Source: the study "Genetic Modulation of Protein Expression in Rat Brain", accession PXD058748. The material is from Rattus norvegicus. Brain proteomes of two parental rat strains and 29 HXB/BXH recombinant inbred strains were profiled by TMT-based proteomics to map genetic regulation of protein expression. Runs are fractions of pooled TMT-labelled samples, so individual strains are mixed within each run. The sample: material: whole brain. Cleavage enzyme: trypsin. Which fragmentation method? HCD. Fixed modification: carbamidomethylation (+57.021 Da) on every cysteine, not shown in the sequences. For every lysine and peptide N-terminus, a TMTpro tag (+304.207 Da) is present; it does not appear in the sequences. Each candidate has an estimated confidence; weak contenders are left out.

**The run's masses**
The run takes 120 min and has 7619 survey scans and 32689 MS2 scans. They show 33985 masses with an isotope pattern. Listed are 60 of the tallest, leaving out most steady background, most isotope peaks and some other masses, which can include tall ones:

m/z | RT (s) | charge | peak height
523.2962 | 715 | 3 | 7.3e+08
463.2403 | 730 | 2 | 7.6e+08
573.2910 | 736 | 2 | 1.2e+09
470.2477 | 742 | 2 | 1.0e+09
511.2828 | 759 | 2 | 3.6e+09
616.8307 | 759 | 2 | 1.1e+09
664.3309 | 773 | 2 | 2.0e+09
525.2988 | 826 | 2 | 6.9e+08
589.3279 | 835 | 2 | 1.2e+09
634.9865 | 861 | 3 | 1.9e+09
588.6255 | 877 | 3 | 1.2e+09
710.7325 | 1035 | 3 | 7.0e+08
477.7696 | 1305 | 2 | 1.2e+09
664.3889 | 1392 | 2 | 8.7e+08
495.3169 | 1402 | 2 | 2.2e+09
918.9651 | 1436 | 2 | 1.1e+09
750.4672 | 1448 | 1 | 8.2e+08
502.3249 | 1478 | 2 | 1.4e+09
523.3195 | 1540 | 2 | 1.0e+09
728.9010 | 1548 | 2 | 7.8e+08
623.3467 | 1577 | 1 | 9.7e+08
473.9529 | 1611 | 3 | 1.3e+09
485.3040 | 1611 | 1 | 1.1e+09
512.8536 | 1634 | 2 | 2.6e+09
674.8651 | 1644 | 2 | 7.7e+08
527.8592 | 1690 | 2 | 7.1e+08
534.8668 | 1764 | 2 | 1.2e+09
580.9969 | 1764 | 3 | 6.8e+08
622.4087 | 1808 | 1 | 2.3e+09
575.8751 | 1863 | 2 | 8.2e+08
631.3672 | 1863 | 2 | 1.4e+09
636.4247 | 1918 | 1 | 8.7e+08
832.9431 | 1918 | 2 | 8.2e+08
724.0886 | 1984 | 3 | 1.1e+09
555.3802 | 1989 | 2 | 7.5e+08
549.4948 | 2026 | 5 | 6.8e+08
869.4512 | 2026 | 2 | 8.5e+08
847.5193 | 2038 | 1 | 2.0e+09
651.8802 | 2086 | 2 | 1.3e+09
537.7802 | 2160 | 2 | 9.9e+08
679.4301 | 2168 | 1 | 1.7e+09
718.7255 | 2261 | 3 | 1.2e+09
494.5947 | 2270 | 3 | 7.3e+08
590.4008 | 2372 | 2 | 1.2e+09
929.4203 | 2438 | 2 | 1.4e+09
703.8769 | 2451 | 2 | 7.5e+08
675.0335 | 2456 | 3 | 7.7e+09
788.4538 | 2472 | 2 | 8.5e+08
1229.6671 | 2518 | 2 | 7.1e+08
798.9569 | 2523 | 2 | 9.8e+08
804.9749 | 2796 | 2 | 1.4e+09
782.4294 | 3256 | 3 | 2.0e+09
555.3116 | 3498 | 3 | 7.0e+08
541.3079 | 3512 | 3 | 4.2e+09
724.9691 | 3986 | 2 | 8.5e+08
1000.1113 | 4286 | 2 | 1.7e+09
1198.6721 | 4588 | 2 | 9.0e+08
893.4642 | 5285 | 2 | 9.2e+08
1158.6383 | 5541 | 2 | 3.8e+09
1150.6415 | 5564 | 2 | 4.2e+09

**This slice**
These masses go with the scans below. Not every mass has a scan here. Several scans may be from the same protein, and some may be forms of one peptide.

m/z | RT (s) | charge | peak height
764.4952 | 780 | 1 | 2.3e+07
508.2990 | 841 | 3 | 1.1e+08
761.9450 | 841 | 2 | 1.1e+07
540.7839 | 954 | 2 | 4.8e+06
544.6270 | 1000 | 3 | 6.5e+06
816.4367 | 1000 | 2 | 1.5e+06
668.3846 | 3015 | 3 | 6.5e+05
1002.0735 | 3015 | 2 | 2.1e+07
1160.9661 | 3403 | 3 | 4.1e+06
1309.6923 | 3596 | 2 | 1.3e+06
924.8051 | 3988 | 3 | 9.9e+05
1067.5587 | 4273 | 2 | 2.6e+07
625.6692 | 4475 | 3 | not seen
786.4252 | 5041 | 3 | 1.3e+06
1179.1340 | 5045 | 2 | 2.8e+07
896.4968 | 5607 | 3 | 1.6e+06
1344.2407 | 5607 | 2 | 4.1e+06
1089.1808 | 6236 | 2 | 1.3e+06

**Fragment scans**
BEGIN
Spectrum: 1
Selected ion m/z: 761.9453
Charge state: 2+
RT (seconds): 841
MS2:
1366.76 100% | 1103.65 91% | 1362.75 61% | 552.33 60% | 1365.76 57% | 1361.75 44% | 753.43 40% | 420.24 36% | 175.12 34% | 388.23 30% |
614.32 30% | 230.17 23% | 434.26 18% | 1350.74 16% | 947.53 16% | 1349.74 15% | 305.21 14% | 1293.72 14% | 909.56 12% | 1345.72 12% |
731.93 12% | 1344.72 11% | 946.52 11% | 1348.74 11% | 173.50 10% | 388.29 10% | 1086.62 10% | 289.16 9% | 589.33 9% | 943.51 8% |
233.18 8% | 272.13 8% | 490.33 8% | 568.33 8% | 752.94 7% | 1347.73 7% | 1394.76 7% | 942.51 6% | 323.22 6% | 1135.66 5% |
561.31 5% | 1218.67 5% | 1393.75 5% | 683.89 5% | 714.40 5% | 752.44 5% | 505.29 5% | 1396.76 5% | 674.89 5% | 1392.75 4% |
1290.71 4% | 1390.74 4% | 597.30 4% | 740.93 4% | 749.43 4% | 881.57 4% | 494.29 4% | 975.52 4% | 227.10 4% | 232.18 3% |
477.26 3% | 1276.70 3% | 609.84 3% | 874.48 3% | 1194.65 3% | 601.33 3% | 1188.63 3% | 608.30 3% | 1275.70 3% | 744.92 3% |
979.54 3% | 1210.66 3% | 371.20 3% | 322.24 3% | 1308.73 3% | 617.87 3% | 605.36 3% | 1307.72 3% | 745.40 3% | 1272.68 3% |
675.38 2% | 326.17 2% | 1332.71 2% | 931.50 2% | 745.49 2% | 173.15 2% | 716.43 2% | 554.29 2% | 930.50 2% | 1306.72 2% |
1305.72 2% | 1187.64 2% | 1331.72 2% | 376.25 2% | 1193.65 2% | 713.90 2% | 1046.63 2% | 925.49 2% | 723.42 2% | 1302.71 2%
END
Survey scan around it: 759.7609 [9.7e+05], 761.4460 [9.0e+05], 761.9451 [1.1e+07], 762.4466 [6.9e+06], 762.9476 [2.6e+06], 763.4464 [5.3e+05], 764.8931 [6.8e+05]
ID: DGKPEVNR
Conf.: 95%
Other contenders: none close
From: Unconventional myosin-VI (Myo6, A0A8I6ACM8)
Identified fragments:
  1103.65 y7
  552.33 y7^2+
  753.43 precursor-17^2+
  420.24 b1
  175.12 y1
  388.23 y3
  614.32 y5
  305.21 whole tag
  909.56 b3
  1086.62 y7-17
  289.16 y2
  272.13 y2-17
  568.33 b5^2+
  752.94 precursor-18^2+
  1135.66 b5
  674.89 b7^2+
  597.30 y5-17
  881.57 a3
  477.26 b2
  371.20 y3-17
  617.87 b6^2+
  326.17 int(PEV)
  716.43 int(GKPE)
  1046.63 y6

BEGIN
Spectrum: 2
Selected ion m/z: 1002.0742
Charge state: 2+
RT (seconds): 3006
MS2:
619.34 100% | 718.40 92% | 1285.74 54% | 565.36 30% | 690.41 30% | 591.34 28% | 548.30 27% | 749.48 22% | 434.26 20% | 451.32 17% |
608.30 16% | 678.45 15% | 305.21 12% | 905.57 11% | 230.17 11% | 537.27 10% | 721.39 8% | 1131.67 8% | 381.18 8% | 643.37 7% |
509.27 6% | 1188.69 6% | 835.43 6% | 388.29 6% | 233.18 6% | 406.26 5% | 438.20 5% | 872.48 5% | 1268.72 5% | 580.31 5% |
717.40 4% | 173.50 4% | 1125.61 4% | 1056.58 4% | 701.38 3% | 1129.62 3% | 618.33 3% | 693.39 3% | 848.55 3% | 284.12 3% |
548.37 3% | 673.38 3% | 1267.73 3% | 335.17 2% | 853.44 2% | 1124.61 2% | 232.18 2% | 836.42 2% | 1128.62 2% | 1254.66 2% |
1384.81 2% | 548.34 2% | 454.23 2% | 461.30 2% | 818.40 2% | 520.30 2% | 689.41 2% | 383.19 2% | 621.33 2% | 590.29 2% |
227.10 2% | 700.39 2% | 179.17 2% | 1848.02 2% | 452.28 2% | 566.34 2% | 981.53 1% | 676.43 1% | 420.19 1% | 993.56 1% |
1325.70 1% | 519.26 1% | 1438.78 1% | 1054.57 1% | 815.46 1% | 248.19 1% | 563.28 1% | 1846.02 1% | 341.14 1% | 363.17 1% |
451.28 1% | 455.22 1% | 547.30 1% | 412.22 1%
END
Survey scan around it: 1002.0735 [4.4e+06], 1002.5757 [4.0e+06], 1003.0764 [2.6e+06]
ID: ENAVPGPEGVAINK
Conf.: 99%
Other contenders: none close
From: TSC22 domain family protein 1 (Tsc22d1, P62501)
Identified fragments:
  619.34 b3
  718.40 b4
  1285.74 y10
  565.36 y2
  690.41 a4
  591.34 a3
  548.30 b2
  749.48 y4
  434.26 b1
  451.32 y1
  678.45 y3
  305.21 whole tag
  905.57 y6
  537.27 int(PGPEGV)
  1131.67 y8
  381.18 int(PGPE)
  643.37 y10^2+
  1188.69 y9
  406.26 a1
  438.20 int(PGPEG)
  872.48 b6
  1268.72 y10-17
  701.38 b4-17
  848.55 y5
  284.12 int(GPE)
  1267.73 y10-18
  1254.66 b10
  1384.81 y11
  548.34 y2-17
  454.23 int(PEGVA)
  520.30 a2
  383.19 int(PEGV)
  227.10 int(PE)
  700.39 b4-18
  566.34 y8^2+
  993.56 precursor-17^2+
  1325.70 b11
  1438.78 b12
  815.46 b5
  341.14 int(GPEG)

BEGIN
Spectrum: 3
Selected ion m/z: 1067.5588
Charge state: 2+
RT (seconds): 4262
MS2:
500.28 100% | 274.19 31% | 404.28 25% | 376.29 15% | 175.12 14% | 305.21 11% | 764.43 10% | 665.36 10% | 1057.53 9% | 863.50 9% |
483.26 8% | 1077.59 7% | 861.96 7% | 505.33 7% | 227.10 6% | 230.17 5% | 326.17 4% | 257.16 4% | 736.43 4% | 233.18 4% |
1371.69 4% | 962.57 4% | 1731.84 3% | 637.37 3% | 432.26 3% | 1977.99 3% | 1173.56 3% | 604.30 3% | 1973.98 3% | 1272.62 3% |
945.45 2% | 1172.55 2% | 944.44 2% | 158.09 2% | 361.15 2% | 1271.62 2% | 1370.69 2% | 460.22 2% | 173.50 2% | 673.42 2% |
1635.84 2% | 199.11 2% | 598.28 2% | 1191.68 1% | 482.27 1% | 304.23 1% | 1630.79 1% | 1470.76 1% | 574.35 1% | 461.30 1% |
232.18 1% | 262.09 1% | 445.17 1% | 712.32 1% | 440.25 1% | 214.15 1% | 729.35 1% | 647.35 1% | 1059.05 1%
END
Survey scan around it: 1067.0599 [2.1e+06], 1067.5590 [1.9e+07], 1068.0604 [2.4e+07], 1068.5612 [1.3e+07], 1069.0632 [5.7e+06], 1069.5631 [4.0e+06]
ID: VTCVVVDISQNDPEVR
Conf.: 99%
Other contenders: none close
From: Ig gamma-2A chain C region (Igg-2a, P20760)
Identified fragments:
  500.28 y4
  274.19 y2
  404.28 b1
  376.29 a1
  175.12 y1
  305.21 whole tag
  764.43 b4
  665.36 b3
  1057.53 y9
  863.50 b5
  483.26 y4-17
  1077.59 b7
  505.33 b2
  227.10 int(PE)
  326.17 int(PEV)
  257.16 y2-17
  736.43 a4
  962.57 b6
  637.37 a3
  1173.56 y10 M+1
  1272.62 y11 M+1
  945.45 y8 M+1
  1172.55 y10
  944.44 y8
  158.09 y1-17
  361.15 int(TCV)
  1271.62 y11
  1370.69 y12
  460.22 int(TCVV)
  199.11 int(PE-28)
  598.28 y5-17
  482.27 y4-18
  262.09 int(TC)
  445.17 int(SQND)
  712.32 y6-17
  729.35 y6
  647.35 b3-18
  1059.05 precursor-17^2+

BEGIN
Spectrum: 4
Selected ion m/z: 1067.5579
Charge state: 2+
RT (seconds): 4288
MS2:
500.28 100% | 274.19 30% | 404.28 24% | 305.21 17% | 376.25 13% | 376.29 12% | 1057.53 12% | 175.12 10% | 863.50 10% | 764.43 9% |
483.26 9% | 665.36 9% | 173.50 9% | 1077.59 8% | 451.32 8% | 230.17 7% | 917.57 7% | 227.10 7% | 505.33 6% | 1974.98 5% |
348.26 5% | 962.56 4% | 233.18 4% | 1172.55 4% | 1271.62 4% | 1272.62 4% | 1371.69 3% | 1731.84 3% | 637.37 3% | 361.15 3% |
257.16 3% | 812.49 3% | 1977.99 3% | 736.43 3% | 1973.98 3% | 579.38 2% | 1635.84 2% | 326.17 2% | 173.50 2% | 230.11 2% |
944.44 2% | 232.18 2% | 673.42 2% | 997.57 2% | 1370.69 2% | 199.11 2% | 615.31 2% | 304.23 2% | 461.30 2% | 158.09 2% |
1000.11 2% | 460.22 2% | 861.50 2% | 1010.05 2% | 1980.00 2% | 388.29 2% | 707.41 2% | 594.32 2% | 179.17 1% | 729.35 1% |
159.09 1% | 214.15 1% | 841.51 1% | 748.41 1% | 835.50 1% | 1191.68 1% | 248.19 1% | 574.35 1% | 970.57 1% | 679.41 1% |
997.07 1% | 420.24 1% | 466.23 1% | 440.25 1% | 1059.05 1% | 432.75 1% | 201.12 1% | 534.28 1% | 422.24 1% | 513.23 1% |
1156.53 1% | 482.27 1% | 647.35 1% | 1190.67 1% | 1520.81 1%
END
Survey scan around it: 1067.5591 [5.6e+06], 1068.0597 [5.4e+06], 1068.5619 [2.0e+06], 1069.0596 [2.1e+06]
Same precursor as scan 3 and at about the same time. Recurring here: that scan's y2, y4, y6, y8, y9, y10, y11 and y12.
ID: VTCVVVDISQNDPEVR
Conf.: 99%
Other contenders: none close
From: Ig gamma-2A chain C region (Igg-2a, P20760)
Identified fragments:
  500.28 y4
  274.19 y2
  404.28 b1
  305.21 whole tag
  376.29 a1
  1057.53 y9
  175.12 y1
  863.50 b5
  764.43 b4
  483.26 y4-17
  665.36 b3
  1077.59 b7
  227.10 int(PE)
  505.33 b2
  962.56 b6
  1172.55 y10
  1271.62 y11
  1272.62 y11 M+1
  637.37 a3
  361.15 int(TCV)
  257.16 y2-17
  736.43 a4
  326.17 int(PEV)
  944.44 y8
  1370.69 y12
  199.11 int(PE-28)
  615.31 y5
  158.09 y1-17
  460.22 int(TCVV)
  729.35 y6
  835.50 a5
  1191.68 b8 M+1
  1059.05 precursor-17^2+
  201.12 int(IS)
  482.27 y4-18
  647.35 b3-18
  1190.67 b8

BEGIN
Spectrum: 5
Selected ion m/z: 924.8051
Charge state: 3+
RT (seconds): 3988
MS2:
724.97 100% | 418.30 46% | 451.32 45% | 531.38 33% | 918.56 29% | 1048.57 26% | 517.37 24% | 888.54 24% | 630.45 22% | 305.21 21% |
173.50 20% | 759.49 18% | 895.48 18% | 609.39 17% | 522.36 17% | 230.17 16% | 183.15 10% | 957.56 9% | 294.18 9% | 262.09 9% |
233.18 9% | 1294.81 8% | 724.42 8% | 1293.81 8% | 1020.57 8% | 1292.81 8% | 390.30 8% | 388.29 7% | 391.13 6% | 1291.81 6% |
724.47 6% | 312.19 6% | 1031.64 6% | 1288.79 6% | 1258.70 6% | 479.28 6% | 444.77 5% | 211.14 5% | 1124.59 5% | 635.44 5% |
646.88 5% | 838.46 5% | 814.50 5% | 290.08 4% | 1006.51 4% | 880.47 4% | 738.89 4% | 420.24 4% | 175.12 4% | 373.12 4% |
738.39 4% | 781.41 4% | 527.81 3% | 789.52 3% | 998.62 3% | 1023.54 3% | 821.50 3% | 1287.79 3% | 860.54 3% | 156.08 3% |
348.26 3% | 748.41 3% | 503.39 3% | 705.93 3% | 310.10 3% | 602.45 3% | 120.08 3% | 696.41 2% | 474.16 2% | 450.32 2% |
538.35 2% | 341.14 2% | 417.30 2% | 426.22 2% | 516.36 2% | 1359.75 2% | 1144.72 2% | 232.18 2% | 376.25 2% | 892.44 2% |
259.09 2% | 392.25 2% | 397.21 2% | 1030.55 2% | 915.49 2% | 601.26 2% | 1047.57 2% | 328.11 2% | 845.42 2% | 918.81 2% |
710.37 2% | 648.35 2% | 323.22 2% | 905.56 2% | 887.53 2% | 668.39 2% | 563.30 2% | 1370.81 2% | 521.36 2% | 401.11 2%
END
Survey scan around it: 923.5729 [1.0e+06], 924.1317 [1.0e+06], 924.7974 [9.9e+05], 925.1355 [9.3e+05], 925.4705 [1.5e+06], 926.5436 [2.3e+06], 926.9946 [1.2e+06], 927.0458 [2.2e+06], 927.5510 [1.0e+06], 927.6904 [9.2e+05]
ID: LVIEECPLTCETQGNDSAK
Conf.: 99%
Other contenders: none close
From: Raftlin family member 2 (Rftn2, A0ABK0LKZ9)
Identified fragments:
  418.30 b1
  451.32 y1
  1048.57 b6
  517.37 b2
  888.54 b5
  630.45 b3
  305.21 whole tag
  759.49 b4
  895.48 y6
  609.39 y3
  522.36 y2
  294.18 int(PLT-18)
  724.42 y4
  1020.57 a6
  390.30 a1
  391.13 int(TCE)
  312.19 int(PLT)
  1258.70 b8
  1124.59 y8
  838.46 y5
  1006.51 y7-17
  373.12 int(TCE-18)
  1023.54 y7
  860.54 a5
  602.45 a3
  1359.75 b9
  1030.55 b6-18
  601.26 int(PLTCE)

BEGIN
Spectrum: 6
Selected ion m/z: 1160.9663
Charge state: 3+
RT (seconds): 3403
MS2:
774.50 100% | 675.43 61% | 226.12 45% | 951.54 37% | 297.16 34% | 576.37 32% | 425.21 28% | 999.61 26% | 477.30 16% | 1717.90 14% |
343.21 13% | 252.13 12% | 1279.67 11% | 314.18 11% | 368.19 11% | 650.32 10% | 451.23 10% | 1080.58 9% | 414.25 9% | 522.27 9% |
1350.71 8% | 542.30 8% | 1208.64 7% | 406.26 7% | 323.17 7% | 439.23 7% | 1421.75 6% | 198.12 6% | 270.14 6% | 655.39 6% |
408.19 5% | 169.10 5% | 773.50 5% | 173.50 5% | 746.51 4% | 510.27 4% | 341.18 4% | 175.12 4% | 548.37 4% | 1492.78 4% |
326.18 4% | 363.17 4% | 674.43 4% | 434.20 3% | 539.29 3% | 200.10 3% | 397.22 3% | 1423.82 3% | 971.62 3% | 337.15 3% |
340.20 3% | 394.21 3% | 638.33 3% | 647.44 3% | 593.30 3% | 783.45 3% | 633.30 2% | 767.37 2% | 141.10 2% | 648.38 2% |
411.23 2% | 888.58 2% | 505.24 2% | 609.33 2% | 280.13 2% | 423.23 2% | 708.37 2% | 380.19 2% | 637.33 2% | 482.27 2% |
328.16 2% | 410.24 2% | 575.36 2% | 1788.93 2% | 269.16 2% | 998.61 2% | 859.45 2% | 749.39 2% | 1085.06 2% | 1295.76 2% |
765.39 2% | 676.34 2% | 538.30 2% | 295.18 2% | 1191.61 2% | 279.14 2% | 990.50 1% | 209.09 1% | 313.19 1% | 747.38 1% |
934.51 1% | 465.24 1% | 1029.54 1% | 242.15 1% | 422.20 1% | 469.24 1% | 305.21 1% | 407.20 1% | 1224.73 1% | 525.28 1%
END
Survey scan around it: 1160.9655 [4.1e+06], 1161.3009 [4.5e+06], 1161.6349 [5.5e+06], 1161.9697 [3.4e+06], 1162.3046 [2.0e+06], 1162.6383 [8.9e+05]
ID: TAVVVPQPQAQPATAPQAAAAQEPAQIQAPAR
Conf.: 99%
Other contenders: none close
From: a variant or close relative of AP2-associated protein kinase 1 (Aak1, A0A8I6A6D5)
Identified fragments:
  774.50 b5
  675.43 b4
  226.12 int(PQ)
  951.54 y9
  297.16 int(PQA)
  576.37 b3
  425.21 int(QPQA)
  999.61 b7
  477.30 b2
  1717.90 y17
  343.21 y3
  252.13 int(PAT-18)
  1279.67 y12
  368.19 int(AQPA)
  650.32 int(PQPQAQ)
  451.23 int(PQPQ)
  1080.58 y10
  414.25 y4
  522.27 int(PQPQA)
  1350.71 y13
  542.30 y5
  1208.64 y11
  406.26 b1
  323.17 int(PQP)
  439.23 int(PQAAA)
  1421.75 y14
  198.12 int(PQ-28)
  270.14 int(PAT)
  655.39 y6
  169.10 int(PA)
  746.51 a5
  510.27 int(PQAAAA)
  341.18 int(PATA)
  175.12 y1
  548.37 a3
  1492.78 y15
  326.18 y3-17
  200.10 int(QA)
  397.22 y4-17
  1423.82 b11
  971.62 a7
  647.44 a4
  593.30 int(PQAQPA)
  783.45 y7
  141.10 int(PA-28)
  609.33 int(PAQIQA)
  328.16 int(QAQ)
  410.24 int(PAQI)
  1788.93 y18
  859.45 y17^2+
  1085.06 y22-17^2+
  1295.76 b10
  538.30 int(PAQIQ)
  1191.61 y11-17
  313.19 int(AQI)
  934.51 y9-17
  1029.54 y21^2+
  242.15 int(QI)
  305.21 whole tag
  1224.73 b9
  525.28 y5-17

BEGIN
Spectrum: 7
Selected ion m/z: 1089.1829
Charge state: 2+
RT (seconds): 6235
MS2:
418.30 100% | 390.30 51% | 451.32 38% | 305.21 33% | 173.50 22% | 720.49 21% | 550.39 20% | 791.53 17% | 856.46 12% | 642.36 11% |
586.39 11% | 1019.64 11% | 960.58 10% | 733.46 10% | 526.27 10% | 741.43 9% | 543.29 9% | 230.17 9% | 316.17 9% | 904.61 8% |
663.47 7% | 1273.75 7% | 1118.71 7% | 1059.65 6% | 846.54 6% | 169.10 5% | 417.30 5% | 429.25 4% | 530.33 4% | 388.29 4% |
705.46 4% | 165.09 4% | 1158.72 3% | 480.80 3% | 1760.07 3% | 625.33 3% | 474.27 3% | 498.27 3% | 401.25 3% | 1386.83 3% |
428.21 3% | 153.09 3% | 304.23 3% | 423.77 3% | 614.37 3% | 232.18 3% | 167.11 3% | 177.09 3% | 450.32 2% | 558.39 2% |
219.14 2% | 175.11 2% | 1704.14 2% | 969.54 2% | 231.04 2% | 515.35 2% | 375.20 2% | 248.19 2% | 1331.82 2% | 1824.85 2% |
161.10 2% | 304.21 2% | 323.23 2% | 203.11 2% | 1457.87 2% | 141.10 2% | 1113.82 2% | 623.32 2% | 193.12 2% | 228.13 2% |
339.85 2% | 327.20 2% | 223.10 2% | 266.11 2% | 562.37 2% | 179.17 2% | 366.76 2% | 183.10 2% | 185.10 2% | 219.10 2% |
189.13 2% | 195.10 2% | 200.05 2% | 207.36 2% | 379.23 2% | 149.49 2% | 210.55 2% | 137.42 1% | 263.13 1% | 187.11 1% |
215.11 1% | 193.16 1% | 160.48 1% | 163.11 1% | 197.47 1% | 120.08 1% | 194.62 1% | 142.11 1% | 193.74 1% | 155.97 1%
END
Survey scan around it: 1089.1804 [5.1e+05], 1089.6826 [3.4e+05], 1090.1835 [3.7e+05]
ID: IPAFLNVVDIAGLVK
Conf.: 99%
Other contenders: none close
From: Obg-like ATPase 1 (Ola1, A0JPJ7)
Identified fragments:
  418.30 b1
  390.30 a1
  451.32 y1
  305.21 whole tag
  720.49 y4
  550.39 y2
  791.53 y5
  642.36 int(PAFLNV)
  586.39 b3
  1019.64 y7
  960.58 b6
  733.46 b4
  543.29 int(PAFLN)
  316.17 int(PAF)
  904.61 y6
  663.47 y3
  1273.75 b9
  1118.71 y8
  1059.65 b7
  846.54 b5
  169.10 int(PA)
  429.25 int(PAFL)
  705.46 a4
  1158.72 b8
  1760.07 y14
  474.27 int(FLNV)
  1386.83 b10
  428.21 int(NVVD)
  558.39 a3
  515.35 b2
  375.20 int(FLN)
  1331.82 y10
  1457.87 b11
  141.10 int(PA-28)
  228.13 int(LN)
  327.20 int(LNV)
  120.08 imm. F

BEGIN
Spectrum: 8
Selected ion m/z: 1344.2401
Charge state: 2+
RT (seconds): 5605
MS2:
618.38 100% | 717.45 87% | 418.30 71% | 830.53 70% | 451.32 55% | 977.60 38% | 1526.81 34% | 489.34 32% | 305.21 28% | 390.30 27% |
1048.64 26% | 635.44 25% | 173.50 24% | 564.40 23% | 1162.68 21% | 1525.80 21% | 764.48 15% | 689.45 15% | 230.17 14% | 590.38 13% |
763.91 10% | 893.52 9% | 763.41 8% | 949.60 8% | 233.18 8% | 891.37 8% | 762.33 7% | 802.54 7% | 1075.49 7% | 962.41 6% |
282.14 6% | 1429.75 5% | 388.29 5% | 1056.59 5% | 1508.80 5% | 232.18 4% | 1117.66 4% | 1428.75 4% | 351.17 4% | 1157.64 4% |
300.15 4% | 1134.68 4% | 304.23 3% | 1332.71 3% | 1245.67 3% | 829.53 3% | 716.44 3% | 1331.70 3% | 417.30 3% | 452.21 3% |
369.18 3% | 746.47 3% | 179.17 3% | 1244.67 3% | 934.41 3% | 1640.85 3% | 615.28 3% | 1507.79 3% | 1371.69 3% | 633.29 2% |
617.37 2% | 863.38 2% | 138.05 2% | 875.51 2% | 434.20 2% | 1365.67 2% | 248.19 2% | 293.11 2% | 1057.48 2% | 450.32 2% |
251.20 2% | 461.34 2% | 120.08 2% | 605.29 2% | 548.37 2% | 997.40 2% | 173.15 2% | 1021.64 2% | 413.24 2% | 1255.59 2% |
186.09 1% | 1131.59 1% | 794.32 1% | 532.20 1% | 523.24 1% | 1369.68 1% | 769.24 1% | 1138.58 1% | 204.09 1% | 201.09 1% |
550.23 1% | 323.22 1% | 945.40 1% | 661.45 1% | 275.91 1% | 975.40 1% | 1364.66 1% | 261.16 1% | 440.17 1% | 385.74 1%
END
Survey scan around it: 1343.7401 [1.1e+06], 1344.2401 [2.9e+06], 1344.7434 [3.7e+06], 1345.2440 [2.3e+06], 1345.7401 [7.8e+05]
ID: IAEVLFANPPSSTYEEALK
Conf.: 99%
Other contenders: none close
From: Regulator of microtubule dynamics protein 1 (Rmdn1, Q4G069)
Identified fragments:
  618.38 b3
  717.45 b4
  418.30 b1
  830.53 b5
  451.32 y1
  977.60 b6
  1526.81 y11 M+1
  489.34 b2
  305.21 whole tag
  390.30 a1
  1048.64 b7
  635.44 y3
  564.40 y2
  1162.68 b8
  1525.80 y11
  764.48 y4
  689.45 a4
  590.38 a3
  763.91 y11^2+ M+1
  893.52 y5
  763.41 y11^2+
  949.60 a6
  802.54 a5
  282.14 int(PPS)
  1429.75 y10 M+1
  1056.59 y6
  1428.75 y10
  1157.64 y7
  300.15 int(AEV)
  1134.68 a8
  1332.71 y9 M+1
  1245.67 y8 M+1
  1331.70 y9
  369.18 int(PPSS)
  746.47 y4-18
  1244.67 y8
  1507.79 y11-18
  633.29 int(PPSSTY)
  875.51 y5-18
  293.11 int(YE)
  461.34 a2
  120.08 imm. F
  413.24 int(AEVL)
  186.09 int(AN)
  201.09 int(AE)
  261.16 int(LF)

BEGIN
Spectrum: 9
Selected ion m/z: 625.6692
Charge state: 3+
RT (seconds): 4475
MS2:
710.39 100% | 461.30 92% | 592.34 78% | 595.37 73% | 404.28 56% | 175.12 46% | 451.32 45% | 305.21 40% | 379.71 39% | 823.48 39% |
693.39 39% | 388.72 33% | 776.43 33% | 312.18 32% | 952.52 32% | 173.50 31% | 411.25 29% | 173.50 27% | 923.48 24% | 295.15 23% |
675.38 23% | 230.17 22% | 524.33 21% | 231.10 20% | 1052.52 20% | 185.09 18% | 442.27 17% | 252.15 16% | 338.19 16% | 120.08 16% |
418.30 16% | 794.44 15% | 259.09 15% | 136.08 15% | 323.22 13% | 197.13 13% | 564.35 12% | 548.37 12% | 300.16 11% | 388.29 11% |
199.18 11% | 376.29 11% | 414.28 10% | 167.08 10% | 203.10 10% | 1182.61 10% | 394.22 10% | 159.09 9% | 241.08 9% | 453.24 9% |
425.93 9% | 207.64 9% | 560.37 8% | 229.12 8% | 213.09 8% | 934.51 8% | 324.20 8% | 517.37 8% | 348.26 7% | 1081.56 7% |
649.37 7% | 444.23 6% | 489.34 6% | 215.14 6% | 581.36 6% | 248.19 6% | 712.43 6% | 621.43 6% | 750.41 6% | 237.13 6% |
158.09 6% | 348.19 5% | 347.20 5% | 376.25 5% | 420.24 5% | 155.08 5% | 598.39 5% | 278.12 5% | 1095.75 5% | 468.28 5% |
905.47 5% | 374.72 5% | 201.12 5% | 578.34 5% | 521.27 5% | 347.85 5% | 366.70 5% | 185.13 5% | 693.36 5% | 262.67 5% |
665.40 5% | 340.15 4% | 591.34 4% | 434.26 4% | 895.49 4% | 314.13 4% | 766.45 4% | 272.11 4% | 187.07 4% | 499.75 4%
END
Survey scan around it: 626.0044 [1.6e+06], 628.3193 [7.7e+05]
ID: VGMTTEEIDALVHR
Conf.: 99%
Other contenders: none close
From: Methionyl aminopeptidase type 1D (mitochondrial) (Metap1d, A0ABK0LCG9)
Identified fragments:
  710.39 y6
  461.30 b2
  592.34 b3
  595.37 y5
  404.28 b1
  175.12 y1
  305.21 whole tag
  823.48 y7
  693.39 b4
  776.43 b5-18
  312.18 y2
  952.52 y8
  411.25 y3
  923.48 b6
  295.15 y2-17
  675.38 b4-18
  524.33 y4
  231.10 int(TE)
  1052.52 b7
  185.09 int(TT-18)
  794.44 b5
  259.09 int(EE)
  564.35 a3
  300.16 int(IDA)
  376.29 a1
  203.10 int(TT)
  1182.61 y10
  394.22 y3-17
  241.08 int(EE-18)
  229.12 int(ID)
  213.09 int(TE-18)
  934.51 y8-18
  1081.56 y9
  237.13 int(VH)
  158.09 y1-17
  905.47 b6-18
  201.12 int(ID-28)
  578.34 y5-17
  185.13 int(AL)
  693.36 y6-17
  262.67 y4^2+
  665.40 a4
  895.49 a6
  766.45 a5
  187.07 int(DA)

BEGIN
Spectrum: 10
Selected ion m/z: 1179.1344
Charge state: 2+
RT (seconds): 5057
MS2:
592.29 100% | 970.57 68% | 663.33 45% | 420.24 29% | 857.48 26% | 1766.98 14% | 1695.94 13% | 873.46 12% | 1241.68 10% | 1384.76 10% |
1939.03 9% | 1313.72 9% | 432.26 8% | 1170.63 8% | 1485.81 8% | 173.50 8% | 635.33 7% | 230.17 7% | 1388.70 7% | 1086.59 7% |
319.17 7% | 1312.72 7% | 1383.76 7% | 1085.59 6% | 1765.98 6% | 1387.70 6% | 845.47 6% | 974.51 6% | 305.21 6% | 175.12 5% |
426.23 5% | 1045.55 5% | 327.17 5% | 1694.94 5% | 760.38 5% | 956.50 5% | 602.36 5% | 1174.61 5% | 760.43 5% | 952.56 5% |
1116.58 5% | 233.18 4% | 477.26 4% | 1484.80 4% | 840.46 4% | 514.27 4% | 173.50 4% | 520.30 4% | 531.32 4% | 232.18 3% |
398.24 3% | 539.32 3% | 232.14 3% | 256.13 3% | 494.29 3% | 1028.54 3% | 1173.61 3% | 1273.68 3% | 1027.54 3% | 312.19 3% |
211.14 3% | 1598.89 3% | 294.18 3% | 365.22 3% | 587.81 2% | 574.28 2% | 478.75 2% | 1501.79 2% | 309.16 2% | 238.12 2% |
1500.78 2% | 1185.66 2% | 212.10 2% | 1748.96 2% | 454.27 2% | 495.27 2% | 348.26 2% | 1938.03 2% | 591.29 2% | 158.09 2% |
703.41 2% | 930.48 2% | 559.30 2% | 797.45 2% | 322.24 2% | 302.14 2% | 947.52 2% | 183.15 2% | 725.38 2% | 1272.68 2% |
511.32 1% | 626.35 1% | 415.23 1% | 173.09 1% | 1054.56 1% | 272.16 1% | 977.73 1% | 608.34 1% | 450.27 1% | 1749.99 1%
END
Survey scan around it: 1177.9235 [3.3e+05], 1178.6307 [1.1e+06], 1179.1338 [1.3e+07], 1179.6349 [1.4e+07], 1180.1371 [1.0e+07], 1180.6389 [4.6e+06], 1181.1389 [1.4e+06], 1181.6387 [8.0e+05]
ID: DGDAPLTAAGVDLPGTAVLSGR
Conf.: 99%
Other contenders: none close
From: Solute carrier family 12 member 2 (Slc12a2, E9PTX9)
Identified fragments:
  592.29 b3
  970.57 y10
  663.33 b4
  420.24 b1
  857.48 y9
  873.46 b6
  1241.68 y13
  1384.76 y15 M+1
  1313.72 y14 M+1
  432.26 y4
  1170.63 precursor-17^2+
  635.33 a4
  1388.70 b12 M+1
  1086.59 y11 M+1
  319.17 y3
  1312.72 y14
  1383.76 y15
  1085.59 y11
  1765.98 y19
  1387.70 b12
  845.47 a6
  974.51 b7
  305.21 whole tag
  175.12 y1
  426.23 int(PGTAV)
  1045.55 b8
  327.17 int(PGTA)
  1694.94 y18
  760.38 b5
  956.50 b7-18
  602.36 y6
  760.43 y8
  952.56 y10-18
  1116.58 b9
  477.26 b2
  1484.80 y16
  840.46 y9-17
  531.32 y5
  539.32 int(PGTAVL)
  232.14 y2
  256.13 int(PGT)
  1028.54 b8-18 M+1
  1173.61 b10
  1027.54 b8-18
  312.19 int(PLT)
  211.14 int(PL)
  294.18 int(PLT-18)
  574.28 b3-18
  1501.79 b13 M+1
  238.12 int(PGT-18)
  1500.78 b13
  1748.96 y19-17
  454.27 int(PLTAA)
  1938.03 y21
  158.09 y1-17
  703.41 y7
  302.14 y3-17
  183.15 int(PL-28)
  1272.68 b11
  415.23 y4-17
  173.09 int(TA)
  272.16 int(TAV)

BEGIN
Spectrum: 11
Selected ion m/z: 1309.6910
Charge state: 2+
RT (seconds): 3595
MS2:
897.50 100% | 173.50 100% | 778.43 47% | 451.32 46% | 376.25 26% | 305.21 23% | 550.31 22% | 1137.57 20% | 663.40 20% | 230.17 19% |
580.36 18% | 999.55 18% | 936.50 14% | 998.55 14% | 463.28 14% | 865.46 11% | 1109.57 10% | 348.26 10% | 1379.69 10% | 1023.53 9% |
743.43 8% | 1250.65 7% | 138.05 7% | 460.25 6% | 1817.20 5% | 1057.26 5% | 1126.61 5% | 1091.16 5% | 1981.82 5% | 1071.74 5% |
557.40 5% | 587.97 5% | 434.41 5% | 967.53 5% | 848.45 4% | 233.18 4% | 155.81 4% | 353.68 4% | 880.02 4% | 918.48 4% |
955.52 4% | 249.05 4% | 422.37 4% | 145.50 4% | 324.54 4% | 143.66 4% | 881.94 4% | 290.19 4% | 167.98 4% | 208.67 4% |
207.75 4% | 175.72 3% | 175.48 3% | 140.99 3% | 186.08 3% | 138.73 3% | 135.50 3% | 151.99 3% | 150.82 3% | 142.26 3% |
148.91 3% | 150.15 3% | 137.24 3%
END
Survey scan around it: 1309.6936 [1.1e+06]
ID: ASSIDSASNIELQTPGYEK
Conf.: 99%
Other contenders: none close
From: Lipopolysaccharide-responsive and beige-like anchor protein (Lrba, A0A0G2JYR4)
Identified fragments:
  897.50 y5
  778.43 b5
  451.32 y1
  376.25 b1
  305.21 whole tag
  550.31 b3
  1137.57 b9
  663.40 b4
  580.36 y2
  936.50 b7
  998.55 y6
  463.28 b2
  865.46 b6
  1109.57 y7-17
  348.26 a1
  1379.69 b11
  1023.53 b8
  743.43 y3
  1250.65 b10
  1126.61 y7
  918.48 b7-18

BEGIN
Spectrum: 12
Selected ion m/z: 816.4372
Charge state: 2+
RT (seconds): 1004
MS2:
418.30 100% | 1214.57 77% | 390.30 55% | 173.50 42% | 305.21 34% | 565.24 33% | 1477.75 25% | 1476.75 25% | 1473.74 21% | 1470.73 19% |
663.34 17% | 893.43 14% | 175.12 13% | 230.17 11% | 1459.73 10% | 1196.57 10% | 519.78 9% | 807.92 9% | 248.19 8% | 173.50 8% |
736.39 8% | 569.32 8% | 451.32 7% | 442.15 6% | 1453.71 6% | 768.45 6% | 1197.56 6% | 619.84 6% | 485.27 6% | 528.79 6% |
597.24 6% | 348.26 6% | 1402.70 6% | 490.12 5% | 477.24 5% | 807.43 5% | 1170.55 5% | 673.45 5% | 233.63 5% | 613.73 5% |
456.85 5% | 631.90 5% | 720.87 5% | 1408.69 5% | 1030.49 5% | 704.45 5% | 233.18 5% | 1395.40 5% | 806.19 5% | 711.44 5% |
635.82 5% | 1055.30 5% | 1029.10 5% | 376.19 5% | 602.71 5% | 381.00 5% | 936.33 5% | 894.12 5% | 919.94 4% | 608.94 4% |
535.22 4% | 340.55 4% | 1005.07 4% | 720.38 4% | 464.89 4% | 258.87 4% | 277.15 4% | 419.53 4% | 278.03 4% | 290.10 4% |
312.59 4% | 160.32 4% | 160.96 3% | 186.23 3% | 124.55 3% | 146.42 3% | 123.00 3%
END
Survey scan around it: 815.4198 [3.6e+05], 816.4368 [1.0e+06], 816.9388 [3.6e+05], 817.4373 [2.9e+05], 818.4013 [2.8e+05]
ID: LPSHTESVTSNR
Conf.: 99%
Other contenders: none close
From: AP2-associated protein kinase 1 (Aak1, A0A8I6A6D5)
Identified fragments:
  418.30 b1
  1214.57 y11
  390.30 a1
  305.21 whole tag
  663.34 y6
  893.43 y8
  175.12 y1
  1196.57 y11-18
  519.78 b7-18^2+
  807.92 precursor-17^2+
  569.32 b8-18^2+
  1197.56 y11-17
  619.84 b9-18^2+
  485.27 b6^2+
  528.79 b7^2+
  477.24 y4
  807.43 precursor-18^2+
  720.87 b11-17^2+
  1030.49 y9
  376.19 y3
  720.38 b11-18^2+

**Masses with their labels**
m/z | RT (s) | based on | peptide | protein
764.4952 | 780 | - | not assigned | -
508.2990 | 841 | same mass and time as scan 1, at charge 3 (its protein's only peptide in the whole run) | DGKPEVNR | Myo6 (rests on one peptide)
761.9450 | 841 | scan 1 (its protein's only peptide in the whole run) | DGKPEVNR | Myo6 (rests on one peptide)
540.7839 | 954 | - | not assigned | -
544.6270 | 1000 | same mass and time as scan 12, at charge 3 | LPSHTESVTSNR | Aak1
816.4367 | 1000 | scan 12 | LPSHTESVTSNR | Aak1
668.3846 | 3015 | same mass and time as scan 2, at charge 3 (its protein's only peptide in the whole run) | ENAVPGPEGVAINK | Tsc22d1 (rests on one peptide)
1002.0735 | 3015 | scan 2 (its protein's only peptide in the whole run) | ENAVPGPEGVAINK | Tsc22d1 (rests on one peptide)
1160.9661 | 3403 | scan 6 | TAVVVPQPQAQPATAPQAAAAQEPAQIQAPAR | a variant or close relative of Aak1
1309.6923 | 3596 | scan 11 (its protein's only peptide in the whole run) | ASSIDSASNIELQTPGYEK | Lrba (rests on one peptide)
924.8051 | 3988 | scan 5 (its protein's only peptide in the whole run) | LVIEECPLTCETQGNDSAK | Rftn2 (rests on one peptide)
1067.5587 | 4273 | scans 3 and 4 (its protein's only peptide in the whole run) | VTCVVVDISQNDPEVR | Igg-2a (rests on one peptide)
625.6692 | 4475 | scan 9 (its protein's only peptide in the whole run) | VGMTTEEIDALVHR | Metap1d (rests on one peptide)
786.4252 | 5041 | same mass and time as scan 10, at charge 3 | DGDAPLTAAGVDLPGTAVLSGR | Slc12a2
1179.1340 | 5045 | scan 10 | DGDAPLTAAGVDLPGTAVLSGR | Slc12a2
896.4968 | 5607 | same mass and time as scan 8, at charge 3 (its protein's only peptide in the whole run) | IAEVLFANPPSSTYEEALK | Rmdn1 (rests on one peptide)
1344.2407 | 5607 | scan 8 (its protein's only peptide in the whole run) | IAEVLFANPPSSTYEEALK | Rmdn1 (rests on one peptide)
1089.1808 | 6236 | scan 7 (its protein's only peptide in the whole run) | IPAFLNVVDIAGLVK | Ola1 (rests on one peptide)

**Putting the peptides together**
- Scans 6 and 12: 2 peptides of AP2-associated protein kinase 1 (Aak1, A0A8I6A6D5) or of its close relatives.